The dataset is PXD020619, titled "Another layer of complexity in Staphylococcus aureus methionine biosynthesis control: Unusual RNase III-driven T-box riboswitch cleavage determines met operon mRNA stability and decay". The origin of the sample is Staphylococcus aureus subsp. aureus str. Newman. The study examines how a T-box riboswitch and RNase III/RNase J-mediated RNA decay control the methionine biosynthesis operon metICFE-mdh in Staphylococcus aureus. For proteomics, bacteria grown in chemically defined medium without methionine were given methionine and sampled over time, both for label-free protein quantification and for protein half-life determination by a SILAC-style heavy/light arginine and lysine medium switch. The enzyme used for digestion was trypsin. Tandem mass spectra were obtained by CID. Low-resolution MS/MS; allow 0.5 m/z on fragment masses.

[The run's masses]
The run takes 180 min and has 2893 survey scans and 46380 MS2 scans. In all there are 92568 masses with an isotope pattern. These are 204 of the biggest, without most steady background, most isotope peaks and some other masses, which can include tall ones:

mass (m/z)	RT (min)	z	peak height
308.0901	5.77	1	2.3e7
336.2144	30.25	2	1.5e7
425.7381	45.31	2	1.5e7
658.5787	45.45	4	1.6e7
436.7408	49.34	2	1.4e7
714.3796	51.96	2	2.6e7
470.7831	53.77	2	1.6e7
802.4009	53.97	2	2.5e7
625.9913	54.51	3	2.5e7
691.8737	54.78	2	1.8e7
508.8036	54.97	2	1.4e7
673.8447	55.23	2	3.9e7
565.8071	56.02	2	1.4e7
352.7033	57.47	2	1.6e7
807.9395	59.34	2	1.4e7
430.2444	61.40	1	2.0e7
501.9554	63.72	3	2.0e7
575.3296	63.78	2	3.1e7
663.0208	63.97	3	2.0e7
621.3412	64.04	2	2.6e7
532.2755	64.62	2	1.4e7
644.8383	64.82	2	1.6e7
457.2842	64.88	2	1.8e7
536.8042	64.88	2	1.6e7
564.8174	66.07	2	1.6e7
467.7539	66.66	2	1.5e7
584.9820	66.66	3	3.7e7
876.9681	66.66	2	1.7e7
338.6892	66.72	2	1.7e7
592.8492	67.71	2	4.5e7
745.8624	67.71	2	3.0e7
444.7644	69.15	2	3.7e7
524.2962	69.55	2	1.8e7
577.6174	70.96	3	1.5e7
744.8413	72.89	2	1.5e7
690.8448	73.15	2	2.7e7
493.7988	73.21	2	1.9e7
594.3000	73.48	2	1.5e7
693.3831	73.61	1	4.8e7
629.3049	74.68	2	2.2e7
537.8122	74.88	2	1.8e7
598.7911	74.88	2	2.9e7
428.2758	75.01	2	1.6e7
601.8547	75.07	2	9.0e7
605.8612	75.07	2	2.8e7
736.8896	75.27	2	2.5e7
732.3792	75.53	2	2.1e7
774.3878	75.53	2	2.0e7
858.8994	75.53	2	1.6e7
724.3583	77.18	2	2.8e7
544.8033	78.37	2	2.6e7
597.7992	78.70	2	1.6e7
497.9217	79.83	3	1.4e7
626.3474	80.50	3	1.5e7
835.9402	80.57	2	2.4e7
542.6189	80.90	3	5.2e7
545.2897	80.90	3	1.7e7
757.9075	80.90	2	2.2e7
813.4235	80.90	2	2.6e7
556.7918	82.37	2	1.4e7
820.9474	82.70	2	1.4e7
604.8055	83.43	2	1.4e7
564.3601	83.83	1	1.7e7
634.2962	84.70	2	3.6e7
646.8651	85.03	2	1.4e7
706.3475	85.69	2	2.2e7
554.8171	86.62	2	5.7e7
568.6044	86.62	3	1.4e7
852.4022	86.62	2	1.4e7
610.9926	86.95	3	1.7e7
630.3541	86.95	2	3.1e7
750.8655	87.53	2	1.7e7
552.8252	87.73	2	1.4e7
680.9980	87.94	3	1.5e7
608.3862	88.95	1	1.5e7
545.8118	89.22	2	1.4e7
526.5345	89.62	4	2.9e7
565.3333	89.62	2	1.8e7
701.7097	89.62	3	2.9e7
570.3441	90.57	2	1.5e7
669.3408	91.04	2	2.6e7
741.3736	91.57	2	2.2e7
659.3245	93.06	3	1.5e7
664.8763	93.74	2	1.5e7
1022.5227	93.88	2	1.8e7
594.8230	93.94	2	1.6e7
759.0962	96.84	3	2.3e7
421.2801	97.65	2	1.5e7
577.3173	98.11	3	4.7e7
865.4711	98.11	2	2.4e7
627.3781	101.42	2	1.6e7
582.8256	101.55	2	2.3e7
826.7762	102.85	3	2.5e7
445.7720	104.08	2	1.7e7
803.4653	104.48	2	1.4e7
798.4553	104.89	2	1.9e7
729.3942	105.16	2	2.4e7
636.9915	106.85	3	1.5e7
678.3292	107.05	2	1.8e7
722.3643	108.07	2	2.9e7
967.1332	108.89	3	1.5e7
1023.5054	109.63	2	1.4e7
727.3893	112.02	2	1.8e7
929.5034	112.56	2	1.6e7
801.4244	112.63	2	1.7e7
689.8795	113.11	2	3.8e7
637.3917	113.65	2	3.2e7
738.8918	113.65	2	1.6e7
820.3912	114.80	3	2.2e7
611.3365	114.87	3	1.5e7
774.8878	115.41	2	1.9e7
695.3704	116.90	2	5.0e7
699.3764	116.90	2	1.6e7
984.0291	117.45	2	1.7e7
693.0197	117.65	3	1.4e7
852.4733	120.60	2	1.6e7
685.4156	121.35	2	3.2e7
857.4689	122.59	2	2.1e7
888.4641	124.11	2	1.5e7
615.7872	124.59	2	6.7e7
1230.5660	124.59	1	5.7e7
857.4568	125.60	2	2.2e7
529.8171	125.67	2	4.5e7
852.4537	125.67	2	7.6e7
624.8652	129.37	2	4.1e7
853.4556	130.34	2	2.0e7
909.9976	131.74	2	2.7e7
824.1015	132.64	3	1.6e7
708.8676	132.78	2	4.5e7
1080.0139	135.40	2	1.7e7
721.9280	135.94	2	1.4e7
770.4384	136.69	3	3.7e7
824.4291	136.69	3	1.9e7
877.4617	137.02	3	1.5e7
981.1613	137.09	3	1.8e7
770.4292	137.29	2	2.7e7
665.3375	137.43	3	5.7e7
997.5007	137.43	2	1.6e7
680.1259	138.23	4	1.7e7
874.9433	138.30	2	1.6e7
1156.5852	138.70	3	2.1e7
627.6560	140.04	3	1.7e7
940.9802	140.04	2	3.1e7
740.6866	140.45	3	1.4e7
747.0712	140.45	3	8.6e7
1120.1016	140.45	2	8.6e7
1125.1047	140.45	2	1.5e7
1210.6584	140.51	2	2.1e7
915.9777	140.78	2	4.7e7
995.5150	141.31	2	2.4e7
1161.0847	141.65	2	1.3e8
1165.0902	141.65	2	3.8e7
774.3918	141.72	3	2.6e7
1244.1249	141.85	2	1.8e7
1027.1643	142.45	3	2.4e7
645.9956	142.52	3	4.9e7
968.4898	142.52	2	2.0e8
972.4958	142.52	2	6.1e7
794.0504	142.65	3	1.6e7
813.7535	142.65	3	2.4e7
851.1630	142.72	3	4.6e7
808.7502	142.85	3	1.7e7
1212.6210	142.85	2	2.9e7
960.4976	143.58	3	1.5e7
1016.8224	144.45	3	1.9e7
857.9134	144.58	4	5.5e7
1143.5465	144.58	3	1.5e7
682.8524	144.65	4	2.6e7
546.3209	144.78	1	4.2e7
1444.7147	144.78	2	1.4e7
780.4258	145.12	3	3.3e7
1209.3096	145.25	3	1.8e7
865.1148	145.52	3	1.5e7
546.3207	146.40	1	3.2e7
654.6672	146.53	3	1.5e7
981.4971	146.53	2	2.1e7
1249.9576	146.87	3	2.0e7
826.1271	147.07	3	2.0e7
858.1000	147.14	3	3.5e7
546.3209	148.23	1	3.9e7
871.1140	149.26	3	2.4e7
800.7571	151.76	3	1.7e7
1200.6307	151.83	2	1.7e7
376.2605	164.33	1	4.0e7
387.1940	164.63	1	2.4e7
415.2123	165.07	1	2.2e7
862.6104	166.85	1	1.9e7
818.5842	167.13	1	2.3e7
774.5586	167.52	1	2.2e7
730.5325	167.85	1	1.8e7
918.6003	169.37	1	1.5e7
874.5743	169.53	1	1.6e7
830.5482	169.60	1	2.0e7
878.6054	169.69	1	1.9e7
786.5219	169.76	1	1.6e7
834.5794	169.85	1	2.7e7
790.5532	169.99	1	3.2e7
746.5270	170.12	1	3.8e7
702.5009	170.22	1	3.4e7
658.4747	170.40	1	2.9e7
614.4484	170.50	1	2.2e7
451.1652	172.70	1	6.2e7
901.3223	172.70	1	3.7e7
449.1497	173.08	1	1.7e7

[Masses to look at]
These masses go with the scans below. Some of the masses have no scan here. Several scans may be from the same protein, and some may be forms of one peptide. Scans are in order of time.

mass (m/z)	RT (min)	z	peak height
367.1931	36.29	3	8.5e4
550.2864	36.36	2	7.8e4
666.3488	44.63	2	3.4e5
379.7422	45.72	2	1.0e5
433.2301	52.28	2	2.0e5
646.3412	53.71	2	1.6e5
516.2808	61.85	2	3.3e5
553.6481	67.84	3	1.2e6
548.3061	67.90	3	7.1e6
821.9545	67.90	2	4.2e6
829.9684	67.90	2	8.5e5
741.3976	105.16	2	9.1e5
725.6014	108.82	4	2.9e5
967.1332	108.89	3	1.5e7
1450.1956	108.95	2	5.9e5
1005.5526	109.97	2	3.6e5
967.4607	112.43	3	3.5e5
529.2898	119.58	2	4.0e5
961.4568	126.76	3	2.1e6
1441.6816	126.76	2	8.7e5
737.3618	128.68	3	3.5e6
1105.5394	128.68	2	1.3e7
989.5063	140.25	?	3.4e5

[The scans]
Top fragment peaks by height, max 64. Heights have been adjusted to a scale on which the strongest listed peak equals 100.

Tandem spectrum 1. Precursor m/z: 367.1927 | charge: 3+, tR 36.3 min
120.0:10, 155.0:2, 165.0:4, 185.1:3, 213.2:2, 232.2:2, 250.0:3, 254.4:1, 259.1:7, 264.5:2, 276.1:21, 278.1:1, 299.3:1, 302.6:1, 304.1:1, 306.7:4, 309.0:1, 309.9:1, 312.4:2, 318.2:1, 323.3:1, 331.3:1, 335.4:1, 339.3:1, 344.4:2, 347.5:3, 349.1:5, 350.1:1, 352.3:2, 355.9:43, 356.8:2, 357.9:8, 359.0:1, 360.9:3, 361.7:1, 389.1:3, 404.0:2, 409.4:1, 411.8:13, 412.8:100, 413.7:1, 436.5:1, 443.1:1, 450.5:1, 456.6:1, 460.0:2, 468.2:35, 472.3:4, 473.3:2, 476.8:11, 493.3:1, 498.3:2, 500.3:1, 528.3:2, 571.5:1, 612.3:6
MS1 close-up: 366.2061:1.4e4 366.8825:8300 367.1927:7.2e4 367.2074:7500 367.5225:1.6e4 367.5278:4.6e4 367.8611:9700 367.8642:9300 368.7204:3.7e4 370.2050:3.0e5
Proposed sequence: FQIVNEHGR
Probability correct: 0.99
From: Uncharacterized protein (NWMN_2002, A0A0H3K9L8)
Fragment assignments:
- F immonium, 120.0
- y3^2, 185.1
- b2-NH3, 259.1
- b2, 276.1
- y5^2, 306.7
- y6^2, 355.9
- b3, 389.1
- y7^2, 412.8
- y8-NH3^2 or y8-H2O^2, 468.2
- y8^2, 476.8
- y5, 612.3

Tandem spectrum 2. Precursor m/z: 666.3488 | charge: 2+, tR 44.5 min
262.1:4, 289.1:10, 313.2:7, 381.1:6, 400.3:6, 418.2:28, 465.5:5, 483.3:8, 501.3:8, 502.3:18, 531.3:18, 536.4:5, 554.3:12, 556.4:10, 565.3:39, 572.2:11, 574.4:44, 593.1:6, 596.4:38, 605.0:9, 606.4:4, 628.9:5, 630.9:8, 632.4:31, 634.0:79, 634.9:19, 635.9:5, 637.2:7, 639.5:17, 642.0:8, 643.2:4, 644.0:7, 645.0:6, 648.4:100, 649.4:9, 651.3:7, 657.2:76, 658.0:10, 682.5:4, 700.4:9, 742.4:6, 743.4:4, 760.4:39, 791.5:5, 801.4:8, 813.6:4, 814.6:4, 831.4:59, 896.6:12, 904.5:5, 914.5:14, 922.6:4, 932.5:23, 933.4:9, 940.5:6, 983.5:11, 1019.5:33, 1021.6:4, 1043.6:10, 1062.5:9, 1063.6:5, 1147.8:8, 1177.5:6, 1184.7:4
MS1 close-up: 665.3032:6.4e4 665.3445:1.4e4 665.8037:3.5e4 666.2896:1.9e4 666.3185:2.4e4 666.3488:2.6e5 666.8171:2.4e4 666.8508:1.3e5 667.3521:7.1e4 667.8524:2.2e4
Proposed sequence: ALQSTAQTLENR
Probability correct: 0.99
From: Multifunctional fusion protein (secDF, A0A0H3K8W4)
Fragment assignments:
- y2, 289.1
- b3, 313.2
- y3, 418.2
- b5-H2O, 483.3
- b5, 501.3
- y4, 531.3
- b6-H2O, 554.3
- y10-H2O^2, 565.3
- b6, 572.2
- y10^2, 574.4
- y11^2, 630.9
- y5, 632.4
- p-H2O^2, 657.2
- b7-H2O, 682.5
- b7, 700.4
- y6-H2O, 742.4
- y6, 760.4
- b8, 801.4
- y7, 831.4
- b9-H2O, 896.6
- b9, 914.5
- y8, 932.5
- y8+i, 933.4
- y9, 1019.5
- b10, 1043.6

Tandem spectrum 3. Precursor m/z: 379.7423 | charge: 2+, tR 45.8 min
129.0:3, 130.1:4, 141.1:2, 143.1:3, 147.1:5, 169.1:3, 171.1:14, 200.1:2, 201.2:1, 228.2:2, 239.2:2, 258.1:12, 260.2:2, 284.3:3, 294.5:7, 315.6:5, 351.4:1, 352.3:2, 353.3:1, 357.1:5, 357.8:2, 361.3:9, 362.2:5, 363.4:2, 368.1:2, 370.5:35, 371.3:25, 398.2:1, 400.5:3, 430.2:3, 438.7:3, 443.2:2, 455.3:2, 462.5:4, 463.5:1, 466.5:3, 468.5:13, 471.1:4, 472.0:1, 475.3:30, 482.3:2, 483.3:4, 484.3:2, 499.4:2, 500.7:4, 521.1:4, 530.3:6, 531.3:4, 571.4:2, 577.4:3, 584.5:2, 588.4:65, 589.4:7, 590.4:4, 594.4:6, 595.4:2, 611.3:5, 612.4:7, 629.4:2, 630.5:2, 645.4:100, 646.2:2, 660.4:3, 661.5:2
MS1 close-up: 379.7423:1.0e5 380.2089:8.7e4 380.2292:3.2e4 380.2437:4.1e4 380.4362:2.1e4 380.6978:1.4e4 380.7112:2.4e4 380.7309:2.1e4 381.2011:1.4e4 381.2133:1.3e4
Proposed sequence: LGINTIK
Probability correct: 0.99
From: GTP pyrophosphokinase (relA, P0A0F0)
Fragment assignments:
- y1-NH3, 130.1
- a2, 143.1
- y1, 147.1
- b2, 171.1
- y2, 260.2
- b3, 284.3
- y3, 361.3
- p-H2O^2, 370.5
- y4, 475.3
- b5-NH3, 482.3
- y5, 588.4
- y5+i, 589.4
- b6-H2O, 594.4
- b6, 612.4
- y6, 645.4

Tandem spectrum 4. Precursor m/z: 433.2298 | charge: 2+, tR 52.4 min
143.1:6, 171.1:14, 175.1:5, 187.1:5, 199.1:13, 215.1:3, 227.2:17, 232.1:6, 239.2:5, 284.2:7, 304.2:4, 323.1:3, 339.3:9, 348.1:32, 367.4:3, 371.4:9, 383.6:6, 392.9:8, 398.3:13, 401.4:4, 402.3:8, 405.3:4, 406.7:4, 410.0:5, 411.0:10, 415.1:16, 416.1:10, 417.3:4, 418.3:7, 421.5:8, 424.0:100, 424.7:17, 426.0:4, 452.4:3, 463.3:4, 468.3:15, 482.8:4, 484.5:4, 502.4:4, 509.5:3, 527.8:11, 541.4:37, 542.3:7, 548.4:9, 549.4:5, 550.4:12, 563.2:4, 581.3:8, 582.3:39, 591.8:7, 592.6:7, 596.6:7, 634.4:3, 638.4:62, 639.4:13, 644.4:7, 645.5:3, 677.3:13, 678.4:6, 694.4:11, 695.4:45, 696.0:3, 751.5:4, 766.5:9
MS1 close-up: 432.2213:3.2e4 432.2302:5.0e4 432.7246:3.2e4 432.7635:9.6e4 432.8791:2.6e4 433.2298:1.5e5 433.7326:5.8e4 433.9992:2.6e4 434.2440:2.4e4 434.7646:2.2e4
Proposed sequence: none found

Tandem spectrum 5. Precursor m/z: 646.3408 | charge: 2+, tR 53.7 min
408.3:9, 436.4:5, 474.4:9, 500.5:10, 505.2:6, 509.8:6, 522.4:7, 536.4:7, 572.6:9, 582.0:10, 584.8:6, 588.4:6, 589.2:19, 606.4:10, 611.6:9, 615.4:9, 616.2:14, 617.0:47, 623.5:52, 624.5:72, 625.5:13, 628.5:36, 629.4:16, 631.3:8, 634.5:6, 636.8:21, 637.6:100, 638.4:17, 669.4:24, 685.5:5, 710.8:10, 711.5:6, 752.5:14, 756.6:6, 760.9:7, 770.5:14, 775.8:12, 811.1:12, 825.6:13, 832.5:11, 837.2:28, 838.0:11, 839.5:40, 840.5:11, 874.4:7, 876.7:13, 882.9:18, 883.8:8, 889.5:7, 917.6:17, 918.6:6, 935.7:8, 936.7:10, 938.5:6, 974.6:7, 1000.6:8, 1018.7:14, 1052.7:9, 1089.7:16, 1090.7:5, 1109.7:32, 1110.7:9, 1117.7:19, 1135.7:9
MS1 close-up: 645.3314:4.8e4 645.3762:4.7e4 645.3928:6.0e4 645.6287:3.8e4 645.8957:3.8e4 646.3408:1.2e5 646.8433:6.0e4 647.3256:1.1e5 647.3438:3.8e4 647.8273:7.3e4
Proposed sequence: not identified

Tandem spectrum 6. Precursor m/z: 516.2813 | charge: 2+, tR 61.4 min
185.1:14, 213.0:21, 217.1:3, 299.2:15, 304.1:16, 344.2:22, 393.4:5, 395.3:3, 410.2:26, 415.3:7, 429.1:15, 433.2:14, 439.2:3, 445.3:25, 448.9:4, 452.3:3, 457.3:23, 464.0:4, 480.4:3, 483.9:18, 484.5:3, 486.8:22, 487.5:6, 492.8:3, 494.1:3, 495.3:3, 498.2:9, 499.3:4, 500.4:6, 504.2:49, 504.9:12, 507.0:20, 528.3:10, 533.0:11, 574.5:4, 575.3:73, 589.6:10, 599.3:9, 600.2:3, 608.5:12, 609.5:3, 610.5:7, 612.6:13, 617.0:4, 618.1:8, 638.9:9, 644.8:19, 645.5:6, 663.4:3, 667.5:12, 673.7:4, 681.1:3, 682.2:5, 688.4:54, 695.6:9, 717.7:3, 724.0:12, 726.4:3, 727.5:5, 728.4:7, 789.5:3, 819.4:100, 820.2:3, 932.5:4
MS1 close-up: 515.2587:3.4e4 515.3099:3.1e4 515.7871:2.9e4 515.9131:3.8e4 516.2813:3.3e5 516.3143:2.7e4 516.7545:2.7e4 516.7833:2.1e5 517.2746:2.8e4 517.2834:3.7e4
Proposed sequence: VLMIAAEER
Probability correct: 0.99
From: Protein/nucleic acid deglycase HchA (hchA, A6QEK3)
Fragment assignments:
- a2, 185.1
- b2, 213.0
- y2, 304.1
- b3, 344.2
- y7^2, 410.2
- y3, 433.2
- b4-H2O, 439.2
- b4, 457.3
- y4, 504.2
- b5, 528.3
- y5, 575.3
- b6, 599.3
- b6+i, 600.2
- y6, 688.4
- b7, 728.4
- y7, 819.4
- y7+i, 820.2
- y8, 932.5

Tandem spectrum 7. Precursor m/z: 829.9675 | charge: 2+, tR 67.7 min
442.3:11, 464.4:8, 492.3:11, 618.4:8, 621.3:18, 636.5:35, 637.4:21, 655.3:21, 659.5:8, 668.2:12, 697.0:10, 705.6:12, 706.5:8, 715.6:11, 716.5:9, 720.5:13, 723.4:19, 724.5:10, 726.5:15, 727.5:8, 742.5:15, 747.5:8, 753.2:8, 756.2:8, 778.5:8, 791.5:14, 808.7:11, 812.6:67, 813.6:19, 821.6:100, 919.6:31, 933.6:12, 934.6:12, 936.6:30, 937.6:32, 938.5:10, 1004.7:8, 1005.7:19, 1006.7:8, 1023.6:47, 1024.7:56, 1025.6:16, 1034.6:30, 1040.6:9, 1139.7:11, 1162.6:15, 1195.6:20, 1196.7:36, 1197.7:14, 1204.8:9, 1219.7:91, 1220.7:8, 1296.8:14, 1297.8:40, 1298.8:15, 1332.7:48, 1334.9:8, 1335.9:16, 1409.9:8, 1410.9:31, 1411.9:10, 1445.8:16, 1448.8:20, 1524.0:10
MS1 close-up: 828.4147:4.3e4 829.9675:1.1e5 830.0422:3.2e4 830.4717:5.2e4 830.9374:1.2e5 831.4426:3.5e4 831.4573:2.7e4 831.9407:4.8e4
Proposed sequence: K[+8.0142]LLTGDSPLASNELGK[+8.0142]
Probability correct: 0.99
From: Protein/nucleic acid deglycase HchA (hchA, A6QEK3)
Fragment assignments:
- b4, 464.4
- b6-H2O, 618.4
- b6, 636.5
- y6, 655.3
- b7, 723.4
- b7+i, 724.5
- y7, 726.5
- y7+i, 727.5
- y9-NH3, 919.6
- b9, 933.6
- y9, 936.6
- b10, 1004.7
- y10, 1023.6
- y12, 1195.6
- y13, 1296.8
- b13, 1334.9
- y14, 1409.9

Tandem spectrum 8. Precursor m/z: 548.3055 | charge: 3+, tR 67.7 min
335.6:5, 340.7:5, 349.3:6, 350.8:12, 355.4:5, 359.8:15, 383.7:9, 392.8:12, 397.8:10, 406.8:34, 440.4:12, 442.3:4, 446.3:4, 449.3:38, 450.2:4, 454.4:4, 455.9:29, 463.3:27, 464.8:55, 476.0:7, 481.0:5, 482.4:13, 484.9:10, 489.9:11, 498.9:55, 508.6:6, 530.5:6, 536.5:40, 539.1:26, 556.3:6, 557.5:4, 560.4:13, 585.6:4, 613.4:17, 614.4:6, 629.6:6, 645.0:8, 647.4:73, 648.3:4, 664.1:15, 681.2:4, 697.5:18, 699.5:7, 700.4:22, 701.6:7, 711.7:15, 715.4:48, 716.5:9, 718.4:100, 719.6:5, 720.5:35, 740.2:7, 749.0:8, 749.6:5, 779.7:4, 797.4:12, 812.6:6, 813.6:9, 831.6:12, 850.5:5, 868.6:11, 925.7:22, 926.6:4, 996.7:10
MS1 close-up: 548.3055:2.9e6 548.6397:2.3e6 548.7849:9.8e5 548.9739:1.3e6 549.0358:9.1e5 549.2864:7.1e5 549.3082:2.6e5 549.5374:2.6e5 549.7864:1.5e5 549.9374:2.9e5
Proposed sequence: KLLTGDSPLASNELGK
Probability correct: 0.99
From: Protein/nucleic acid deglycase HchA (hchA, A6QEK3)
Fragment assignments:
- b3, 355.4
- y7^2, 359.8
- b8-H2O^2, 397.8
- b8^2, 406.8
- y4, 446.3
- y9-H2O^2, 455.9
- b9^2, 463.3
- y9^2, 464.8
- b10-H2O^2, 489.9
- b10^2, 498.9
- y5, 560.4
- y13^2, 645.0
- y6, 647.4
- y6+i, 648.3
- b13^2, 664.1
- b7-H2O, 697.5
- y7-H2O, 700.4
- b7, 715.4
- b7+i, 716.5
- y7, 718.4
- y7+i, 719.6
- b14^2, 720.5
- b15^2 or y15-H2O^2, 749.0
- b8, 812.6
- y8, 831.6
- b9, 925.7
- b9+i, 926.6
- b10, 996.7

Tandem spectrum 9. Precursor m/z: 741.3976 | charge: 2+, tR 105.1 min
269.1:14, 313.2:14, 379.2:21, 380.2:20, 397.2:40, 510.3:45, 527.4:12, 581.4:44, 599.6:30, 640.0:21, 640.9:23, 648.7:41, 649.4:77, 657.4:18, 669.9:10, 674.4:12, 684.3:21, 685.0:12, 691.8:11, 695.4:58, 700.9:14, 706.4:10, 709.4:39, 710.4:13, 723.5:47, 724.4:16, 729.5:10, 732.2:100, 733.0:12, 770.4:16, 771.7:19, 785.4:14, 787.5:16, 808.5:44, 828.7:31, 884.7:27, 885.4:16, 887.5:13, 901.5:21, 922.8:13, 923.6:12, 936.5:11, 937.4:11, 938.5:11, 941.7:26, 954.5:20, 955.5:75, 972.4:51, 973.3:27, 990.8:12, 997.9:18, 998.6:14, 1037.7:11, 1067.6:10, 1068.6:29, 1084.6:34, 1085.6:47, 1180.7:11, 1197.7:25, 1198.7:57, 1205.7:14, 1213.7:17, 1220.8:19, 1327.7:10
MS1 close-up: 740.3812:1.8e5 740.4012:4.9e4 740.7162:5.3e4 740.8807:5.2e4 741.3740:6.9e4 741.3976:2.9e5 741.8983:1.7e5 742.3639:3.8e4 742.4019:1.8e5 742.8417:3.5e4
Proposed sequence: LAVNEM[+15.9949]LNAIQNK[+8.0142]
Probability correct: 0.99
From: Protein/nucleic acid deglycase HchA (hchA, A6QEK3)
Fragment assignments:
- y2, 269.1
- y3-H2O, 379.2
- y3, 397.2
- y4, 510.3
- b5, 527.4
- y5, 581.4
- y11^2, 649.4
- b6-NH3, 657.4
- b6, 674.4
- y12^2, 685.0
- y6, 695.4
- p-H2O^2, 732.2
- b7-NH3, 770.4
- b7, 787.5
- y7, 808.5
- b8, 901.5
- y8-NH3, 938.5
- b9-H2O, 954.5
- y8, 955.5
- b9, 972.4
- b9+i, 973.3
- b10-H2O or y9-NH3, 1067.6
- b10-NH3, 1068.6
- y9, 1084.6
- b10, 1085.6
- y10, 1198.7
- b11, 1213.7
- b12, 1327.7

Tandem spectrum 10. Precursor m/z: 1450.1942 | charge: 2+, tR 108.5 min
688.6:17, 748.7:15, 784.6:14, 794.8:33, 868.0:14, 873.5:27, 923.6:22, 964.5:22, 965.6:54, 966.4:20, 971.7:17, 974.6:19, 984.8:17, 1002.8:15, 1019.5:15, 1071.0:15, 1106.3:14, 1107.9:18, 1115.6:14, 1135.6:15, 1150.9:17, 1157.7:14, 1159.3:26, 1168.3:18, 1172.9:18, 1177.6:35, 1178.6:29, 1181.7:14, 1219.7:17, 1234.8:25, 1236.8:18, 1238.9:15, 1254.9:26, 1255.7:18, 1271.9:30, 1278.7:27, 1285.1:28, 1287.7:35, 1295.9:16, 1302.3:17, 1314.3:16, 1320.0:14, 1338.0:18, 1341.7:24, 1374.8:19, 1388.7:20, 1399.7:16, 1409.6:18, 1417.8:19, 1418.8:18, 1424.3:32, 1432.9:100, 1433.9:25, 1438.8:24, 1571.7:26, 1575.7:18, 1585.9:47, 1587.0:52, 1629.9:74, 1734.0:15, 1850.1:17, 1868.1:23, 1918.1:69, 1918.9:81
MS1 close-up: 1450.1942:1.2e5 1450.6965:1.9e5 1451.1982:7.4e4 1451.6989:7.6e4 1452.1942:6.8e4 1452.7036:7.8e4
Proposed sequence: QPTPDKAEDNAFFPSPYSLSQYTAPK
Probability correct: 0.90
From: Protein/nucleic acid deglycase HchA (hchA, A6QEK3)
Fragment assignments:
- y7, 794.8
- b9-H2O, 964.5
- b9-NH3, 965.6
- y10, 1157.7
- y11-H2O, 1236.8
- y22^2, 1238.9
- y11, 1254.9
- y11+i, 1255.7
- y24^2, 1338.0
- y12, 1341.7
- y13, 1438.8
- y14, 1585.9
- y14+i, 1587.0
- y17, 1918.1
- y17+i, 1918.9

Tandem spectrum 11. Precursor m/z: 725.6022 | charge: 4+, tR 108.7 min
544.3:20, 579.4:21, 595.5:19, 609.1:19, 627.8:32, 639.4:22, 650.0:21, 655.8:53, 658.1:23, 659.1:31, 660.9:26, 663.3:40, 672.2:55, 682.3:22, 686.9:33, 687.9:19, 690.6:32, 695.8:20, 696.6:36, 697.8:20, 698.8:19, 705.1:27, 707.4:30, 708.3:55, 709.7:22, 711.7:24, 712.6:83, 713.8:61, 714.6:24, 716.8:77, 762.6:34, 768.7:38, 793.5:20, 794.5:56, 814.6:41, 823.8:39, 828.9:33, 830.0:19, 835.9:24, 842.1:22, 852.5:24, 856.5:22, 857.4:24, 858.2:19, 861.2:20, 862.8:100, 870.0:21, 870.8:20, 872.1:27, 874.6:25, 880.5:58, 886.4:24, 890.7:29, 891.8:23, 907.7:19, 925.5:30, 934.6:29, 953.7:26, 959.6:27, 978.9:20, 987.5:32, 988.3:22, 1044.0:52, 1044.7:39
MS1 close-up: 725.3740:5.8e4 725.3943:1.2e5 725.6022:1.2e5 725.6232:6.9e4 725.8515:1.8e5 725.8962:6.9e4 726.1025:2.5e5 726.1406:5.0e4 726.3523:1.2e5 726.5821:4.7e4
Proposed sequence: QPTPDKAEDNAFFPSPYSLSQYTAPK
Probability correct: 0.90
From: Protein/nucleic acid deglycase HchA (hchA, A6QEK3)
Fragment assignments:
- y5 or y10^2, 579.4
- b12^2, 658.1
- y6, 707.4
- y14^2, 793.5
- y7, 794.5
- b15^2, 823.8
- b16^2, 872.1
- b17^2, 953.7
- y17^2, 959.6

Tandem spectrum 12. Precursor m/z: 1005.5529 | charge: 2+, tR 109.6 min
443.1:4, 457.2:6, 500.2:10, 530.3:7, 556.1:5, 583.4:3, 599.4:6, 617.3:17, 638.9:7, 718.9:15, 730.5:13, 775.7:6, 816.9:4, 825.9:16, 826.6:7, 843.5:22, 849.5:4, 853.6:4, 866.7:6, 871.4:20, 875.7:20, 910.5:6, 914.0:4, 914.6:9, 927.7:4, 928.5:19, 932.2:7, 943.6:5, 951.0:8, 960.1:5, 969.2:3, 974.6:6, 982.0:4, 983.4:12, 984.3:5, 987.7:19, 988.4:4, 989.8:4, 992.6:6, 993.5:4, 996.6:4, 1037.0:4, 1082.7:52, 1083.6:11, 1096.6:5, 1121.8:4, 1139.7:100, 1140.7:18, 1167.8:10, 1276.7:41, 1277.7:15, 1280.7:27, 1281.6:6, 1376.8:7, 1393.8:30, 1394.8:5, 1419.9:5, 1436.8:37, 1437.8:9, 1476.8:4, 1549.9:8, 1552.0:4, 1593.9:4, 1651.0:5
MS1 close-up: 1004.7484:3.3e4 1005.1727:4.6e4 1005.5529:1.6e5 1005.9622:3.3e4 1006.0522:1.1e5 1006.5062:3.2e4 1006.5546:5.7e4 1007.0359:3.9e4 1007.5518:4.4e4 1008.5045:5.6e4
Proposed sequence: FIVTLC[+57.0215]HGPAALLSAGINR
Probability correct: 0.50
Not ruled out: FIVTLC[+57.0215]HGPAALLSAGLNR - 0.50
The sequence fits with Ile and with Leu.
From: Protein/nucleic acid deglycase HchA (hchA, A6QEK3)
Fragment assignments for the first candidate:
- y5, 530.3
- y6-H2O, 599.4
- y6, 617.3
- y13^2, 638.9
- y14^2, 718.9
- y7, 730.5
- y15^2, 775.7
- y16^2, 825.9
- y8-NH3, 826.6
- y8, 843.5
- b7, 871.4
- y17^2, 875.7
- b8-H2O, 910.5
- y9, 914.6
- b8, 928.5
- y18^2, 932.2
- p-H2O^2, 996.6
- y11, 1082.7
- y11+i, 1083.6
- b10, 1096.6
- y12-H2O, 1121.8
- y12, 1139.7
- y12+i, 1140.7
- b11, 1167.8
- y13, 1276.7
- y13+i, 1277.7
- b12, 1280.7
- b12+i, 1281.6
- b13-NH3, 1376.8
- b13, 1393.8
- b13+i, 1394.8
- y14, 1436.8
- y14+i, 1437.8
- y15, 1549.9
- b15, 1552.0
- y16, 1651.0

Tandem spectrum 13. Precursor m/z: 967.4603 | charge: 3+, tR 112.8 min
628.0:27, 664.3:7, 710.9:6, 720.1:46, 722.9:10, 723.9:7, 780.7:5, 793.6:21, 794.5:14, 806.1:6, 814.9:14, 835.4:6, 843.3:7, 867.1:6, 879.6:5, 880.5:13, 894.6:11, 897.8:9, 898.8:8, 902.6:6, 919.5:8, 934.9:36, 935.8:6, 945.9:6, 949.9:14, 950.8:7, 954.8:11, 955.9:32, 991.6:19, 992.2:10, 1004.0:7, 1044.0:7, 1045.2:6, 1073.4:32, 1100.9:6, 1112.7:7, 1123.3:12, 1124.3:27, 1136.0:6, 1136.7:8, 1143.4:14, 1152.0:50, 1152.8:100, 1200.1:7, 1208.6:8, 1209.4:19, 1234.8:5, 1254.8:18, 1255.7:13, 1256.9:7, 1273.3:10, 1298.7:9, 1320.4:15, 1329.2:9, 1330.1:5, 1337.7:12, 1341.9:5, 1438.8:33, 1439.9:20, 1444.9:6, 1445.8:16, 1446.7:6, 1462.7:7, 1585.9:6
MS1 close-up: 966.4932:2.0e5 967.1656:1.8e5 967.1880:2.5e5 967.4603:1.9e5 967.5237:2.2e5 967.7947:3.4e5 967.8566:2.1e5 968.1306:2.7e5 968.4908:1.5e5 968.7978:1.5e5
Proposed sequence: QPTPDKAEDN[+0.9840]AFFPSPYSLSQYTAPK
Probability correct: 0.50
Not ruled out: Q[+0.9840]PTPDKAEDNAFFPSPYSLSQYTAPK - 0.20
Localization is not certain.
From: Protein/nucleic acid deglycase HchA (hchA, A6QEK3), if the peptide is right
Fragment assignments for the first candidate:
- y11^2, 628.0
- y13^2, 720.1
- b13-H2O^2, 722.9
- b14^2, 780.7
- y14^2, 793.6
- y15^2, 867.1
- y16^2, 902.6
- b21-H2O^2, 1152.8
- y11, 1254.8
- y11+i, 1255.7
- b12-NH3, 1298.7
- b24-H2O^2, 1320.4
- b24^2 or y24-H2O^2, 1329.2
- y12, 1341.9
- y13, 1438.8
- y13+i, 1439.9
- b13-NH3, 1445.8
- b13-NH3+i, 1446.7
- b13, 1462.7
- y14, 1585.9

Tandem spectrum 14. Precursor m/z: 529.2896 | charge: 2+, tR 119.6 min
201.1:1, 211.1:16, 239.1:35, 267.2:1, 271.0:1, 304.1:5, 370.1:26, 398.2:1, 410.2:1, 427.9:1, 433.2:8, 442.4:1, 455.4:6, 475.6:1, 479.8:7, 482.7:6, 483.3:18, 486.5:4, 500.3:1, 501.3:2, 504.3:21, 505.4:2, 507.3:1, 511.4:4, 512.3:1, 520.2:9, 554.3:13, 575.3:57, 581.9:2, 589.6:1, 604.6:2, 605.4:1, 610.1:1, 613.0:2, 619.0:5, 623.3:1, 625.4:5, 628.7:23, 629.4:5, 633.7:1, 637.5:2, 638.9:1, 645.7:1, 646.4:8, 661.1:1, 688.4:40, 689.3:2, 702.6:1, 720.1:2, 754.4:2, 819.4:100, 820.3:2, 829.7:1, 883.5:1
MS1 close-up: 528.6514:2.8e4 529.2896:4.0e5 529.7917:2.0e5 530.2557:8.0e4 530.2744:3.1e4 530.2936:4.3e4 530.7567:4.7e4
Relative to scan 6, this peptide measures about 26.02 Da heavier. Recurring here: scan 6's y2, y3, y4, y5, y6 and y7. Shifted by that mass: that scan's b2 to 239.1, b3 to 370.1, b4 to 483.3, b5 to 554.3, b6 to 625.4.
Proposed sequence: [+26.0157]-VLMIAAEER
Probability correct: 0.85
From: Protein/nucleic acid deglycase HchA (hchA, A6QEK3)
Fragment assignments:
- a2, 211.1
- b2, 239.1
- y2, 304.1
- b3, 370.1
- y3, 433.2
- a4, 455.4
- b4, 483.3
- y4, 504.3
- y4+i, 505.4
- p-H2O^2, 520.2
- b5, 554.3
- y5, 575.3
- b6, 625.4
- y6, 688.4
- y6+i, 689.3
- y7, 819.4
- y7+i, 820.3

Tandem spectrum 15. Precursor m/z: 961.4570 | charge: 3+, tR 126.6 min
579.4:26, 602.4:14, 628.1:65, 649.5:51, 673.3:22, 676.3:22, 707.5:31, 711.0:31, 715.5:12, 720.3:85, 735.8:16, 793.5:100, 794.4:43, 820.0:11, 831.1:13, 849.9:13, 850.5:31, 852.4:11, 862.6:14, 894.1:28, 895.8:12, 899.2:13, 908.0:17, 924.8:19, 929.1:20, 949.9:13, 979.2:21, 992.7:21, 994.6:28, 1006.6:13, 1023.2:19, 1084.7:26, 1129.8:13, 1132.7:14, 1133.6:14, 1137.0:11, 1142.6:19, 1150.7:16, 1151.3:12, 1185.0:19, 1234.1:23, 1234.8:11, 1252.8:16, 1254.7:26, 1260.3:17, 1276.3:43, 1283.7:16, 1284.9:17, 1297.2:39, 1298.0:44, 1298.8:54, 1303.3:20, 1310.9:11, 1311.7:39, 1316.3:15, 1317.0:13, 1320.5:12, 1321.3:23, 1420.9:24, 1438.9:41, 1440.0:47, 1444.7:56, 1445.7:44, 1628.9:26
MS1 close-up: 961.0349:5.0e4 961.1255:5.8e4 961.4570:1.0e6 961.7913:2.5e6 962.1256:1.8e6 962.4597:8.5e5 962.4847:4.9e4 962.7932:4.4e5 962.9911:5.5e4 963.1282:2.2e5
Compared with scan 11, the neutral mass is about 17.03 Da lighter. Shared peaks include that scan's y6 and y14^2. Moved by the same mass, divided by the ion's charge: scan 11's b12^2 to 649.5.
Proposed sequence: [-17.0265]-QPTPDKAEDNAFFPSPYSLSQYTAPK
Probability correct: 0.99
From: Protein/nucleic acid deglycase HchA (hchA, A6QEK3)
Fragment assignments:
- y5, 579.4
- y11^2, 628.1
- b12^2, 649.5
- y6, 707.5
- y13^2, 720.3
- y14^2, 793.5
- b8, 850.5
- y25^3, 924.8
- y9, 994.6
- b11, 1150.7
- b22^2, 1234.1
- y11, 1254.7
- b23^2, 1284.9
- b24^2, 1320.5
- y13, 1438.9
- b13, 1444.7
- b13+i, 1445.7
- b15, 1628.9

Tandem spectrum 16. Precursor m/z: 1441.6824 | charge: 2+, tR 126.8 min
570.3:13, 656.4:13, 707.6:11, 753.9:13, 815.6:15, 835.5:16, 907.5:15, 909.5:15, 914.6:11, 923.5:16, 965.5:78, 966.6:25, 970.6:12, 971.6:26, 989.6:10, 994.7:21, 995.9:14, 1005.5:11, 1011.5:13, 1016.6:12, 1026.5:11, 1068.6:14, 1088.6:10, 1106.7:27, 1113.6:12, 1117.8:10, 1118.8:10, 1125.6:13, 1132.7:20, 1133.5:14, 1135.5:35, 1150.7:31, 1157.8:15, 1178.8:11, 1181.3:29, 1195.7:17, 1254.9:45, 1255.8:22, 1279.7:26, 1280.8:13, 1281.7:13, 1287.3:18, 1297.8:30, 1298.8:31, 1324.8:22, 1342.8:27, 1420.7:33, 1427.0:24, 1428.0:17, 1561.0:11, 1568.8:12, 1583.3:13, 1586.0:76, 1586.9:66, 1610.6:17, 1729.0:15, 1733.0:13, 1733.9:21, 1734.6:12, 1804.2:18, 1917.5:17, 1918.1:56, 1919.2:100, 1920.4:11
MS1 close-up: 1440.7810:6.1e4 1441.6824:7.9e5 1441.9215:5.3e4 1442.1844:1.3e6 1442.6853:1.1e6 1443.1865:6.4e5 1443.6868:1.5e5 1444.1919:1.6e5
The same neutral mass as scan 15, at another charge and at about the same time. Shared peaks include scan 15's b11, y6, y9 and y11.
Proposed sequence: [-17.0265]-QPTPDKAEDNAFFPSPYSLSQYTAPK
Probability correct: 0.90
From: Protein/nucleic acid deglycase HchA (hchA, A6QEK3)
Fragment assignments:
- y6, 707.6
- y8, 907.5
- b9, 965.5
- b9+i, 966.6
- y9, 994.7
- y9+i, 995.9
- b20^2, 1088.6
- b11-H2O, 1132.7
- b11-H2O+i, 1133.5
- b11, 1150.7
- y10, 1157.8
- y21^2, 1181.3
- y11, 1254.9
- y11+i, 1255.8
- b12-H2O, 1279.7
- y23^2, 1287.3
- b12, 1297.8
- b12+i, 1298.8
- y12-NH3, 1324.8
- y14, 1586.0
- y14+i, 1586.9
- y15, 1733.0
- y16, 1804.2
- y17, 1918.1

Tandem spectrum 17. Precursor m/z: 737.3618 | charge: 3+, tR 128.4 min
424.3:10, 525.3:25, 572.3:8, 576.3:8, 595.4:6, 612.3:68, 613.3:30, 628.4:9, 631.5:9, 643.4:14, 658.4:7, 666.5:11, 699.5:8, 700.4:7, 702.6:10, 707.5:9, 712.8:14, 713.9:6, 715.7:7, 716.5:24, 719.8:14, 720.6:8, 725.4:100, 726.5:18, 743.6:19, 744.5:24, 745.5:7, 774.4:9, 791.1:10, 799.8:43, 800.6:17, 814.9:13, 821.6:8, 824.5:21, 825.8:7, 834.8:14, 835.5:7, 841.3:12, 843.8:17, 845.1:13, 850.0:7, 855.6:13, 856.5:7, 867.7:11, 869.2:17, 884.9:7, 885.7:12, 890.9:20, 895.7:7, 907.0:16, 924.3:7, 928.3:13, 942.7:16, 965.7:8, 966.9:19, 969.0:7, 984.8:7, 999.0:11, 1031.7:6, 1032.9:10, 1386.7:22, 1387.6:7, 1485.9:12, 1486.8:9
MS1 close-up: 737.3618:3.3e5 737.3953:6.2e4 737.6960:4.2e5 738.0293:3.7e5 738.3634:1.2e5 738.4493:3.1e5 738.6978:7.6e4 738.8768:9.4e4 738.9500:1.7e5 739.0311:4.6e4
Proposed sequence: LELWAMPTEDEAVISTYNK
Probability correct: 0.99
From: Protein/nucleic acid deglycase HchA (hchA, A6QEK3)
Fragment assignments:
- y3, 424.3
- y4, 525.3
- y5, 612.3
- b11^2, 658.4
- y6-H2O, 707.5
- y6, 725.4
- y6+i, 726.5
- b13^2, 743.6
- b6, 744.5
- b6+i, 745.5
- y14^2 or b14^2, 799.8
- y7, 824.5
- y15^2 or b15-H2O^2, 834.8
- b7, 841.3
- b15^2, 843.8
- b16-H2O^2, 884.9
- y8, 895.7
- y16^2, 928.3
- y17^2, 984.8
- b18^2, 1032.9
- b12, 1386.7
- b12+i, 1387.6
- b13, 1485.9
- b13+i, 1486.8

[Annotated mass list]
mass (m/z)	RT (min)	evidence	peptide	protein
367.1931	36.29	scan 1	FQIVNEHGR	Uncharacterized protein (A0A0H3K9L8)
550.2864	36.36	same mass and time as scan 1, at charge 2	FQIVNEHGR	Uncharacterized protein (A0A0H3K9L8)
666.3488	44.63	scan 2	ALQSTAQTLENR	secDF
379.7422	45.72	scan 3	LGINTIK	relA
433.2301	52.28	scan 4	no label	-
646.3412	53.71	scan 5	no label	-
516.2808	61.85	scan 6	VLMIAAEER	hchA
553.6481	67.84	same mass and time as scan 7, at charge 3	K[+8.0142]LLTGDSPLASNELGK[+8.0142]	hchA
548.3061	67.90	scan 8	KLLTGDSPLASNELGK	hchA
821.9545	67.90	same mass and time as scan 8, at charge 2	KLLTGDSPLASNELGK	hchA
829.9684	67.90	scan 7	K[+8.0142]LLTGDSPLASNELGK[+8.0142]	hchA
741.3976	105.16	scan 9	LAVNEM[+15.9949]LNAIQNK[+8.0142]	hchA
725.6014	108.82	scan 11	QPTPDKAEDNAFFPSPYSLSQYTAPK	hchA
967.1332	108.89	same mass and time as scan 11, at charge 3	QPTPDKAEDNAFFPSPYSLSQYTAPK	hchA
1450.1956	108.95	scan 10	QPTPDKAEDNAFFPSPYSLSQYTAPK	hchA
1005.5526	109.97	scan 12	FIVTLC[+57.0215]HGPAALLSAGINR (I or L uncertain)	hchA
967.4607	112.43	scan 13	QPTPDKAEDN[+0.9840]AFFPSPYSLSQYTAPK (only a guess)	hchA, if the peptide is right
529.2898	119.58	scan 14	[+26.0157]-VLMIAAEER	hchA
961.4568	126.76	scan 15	[-17.0265]-QPTPDKAEDNAFFPSPYSLSQYTAPK	hchA
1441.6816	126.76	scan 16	[-17.0265]-QPTPDKAEDNAFFPSPYSLSQYTAPK	hchA
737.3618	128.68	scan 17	LELWAMPTEDEAVISTYNK	hchA
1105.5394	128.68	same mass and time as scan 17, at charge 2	LELWAMPTEDEAVISTYNK	hchA
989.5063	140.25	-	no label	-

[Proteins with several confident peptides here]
- Scans 6, 7, 8, 9, 10, 11, 12, 14, 15, 16 and 17: 6 peptides of Protein/nucleic acid deglycase HchA (hchA, A6QEK3). These scans cover residues 11-36, 55-63, 108-126, 185-203 and 264-292 of its 292 residues. Scan 13 may belong here too.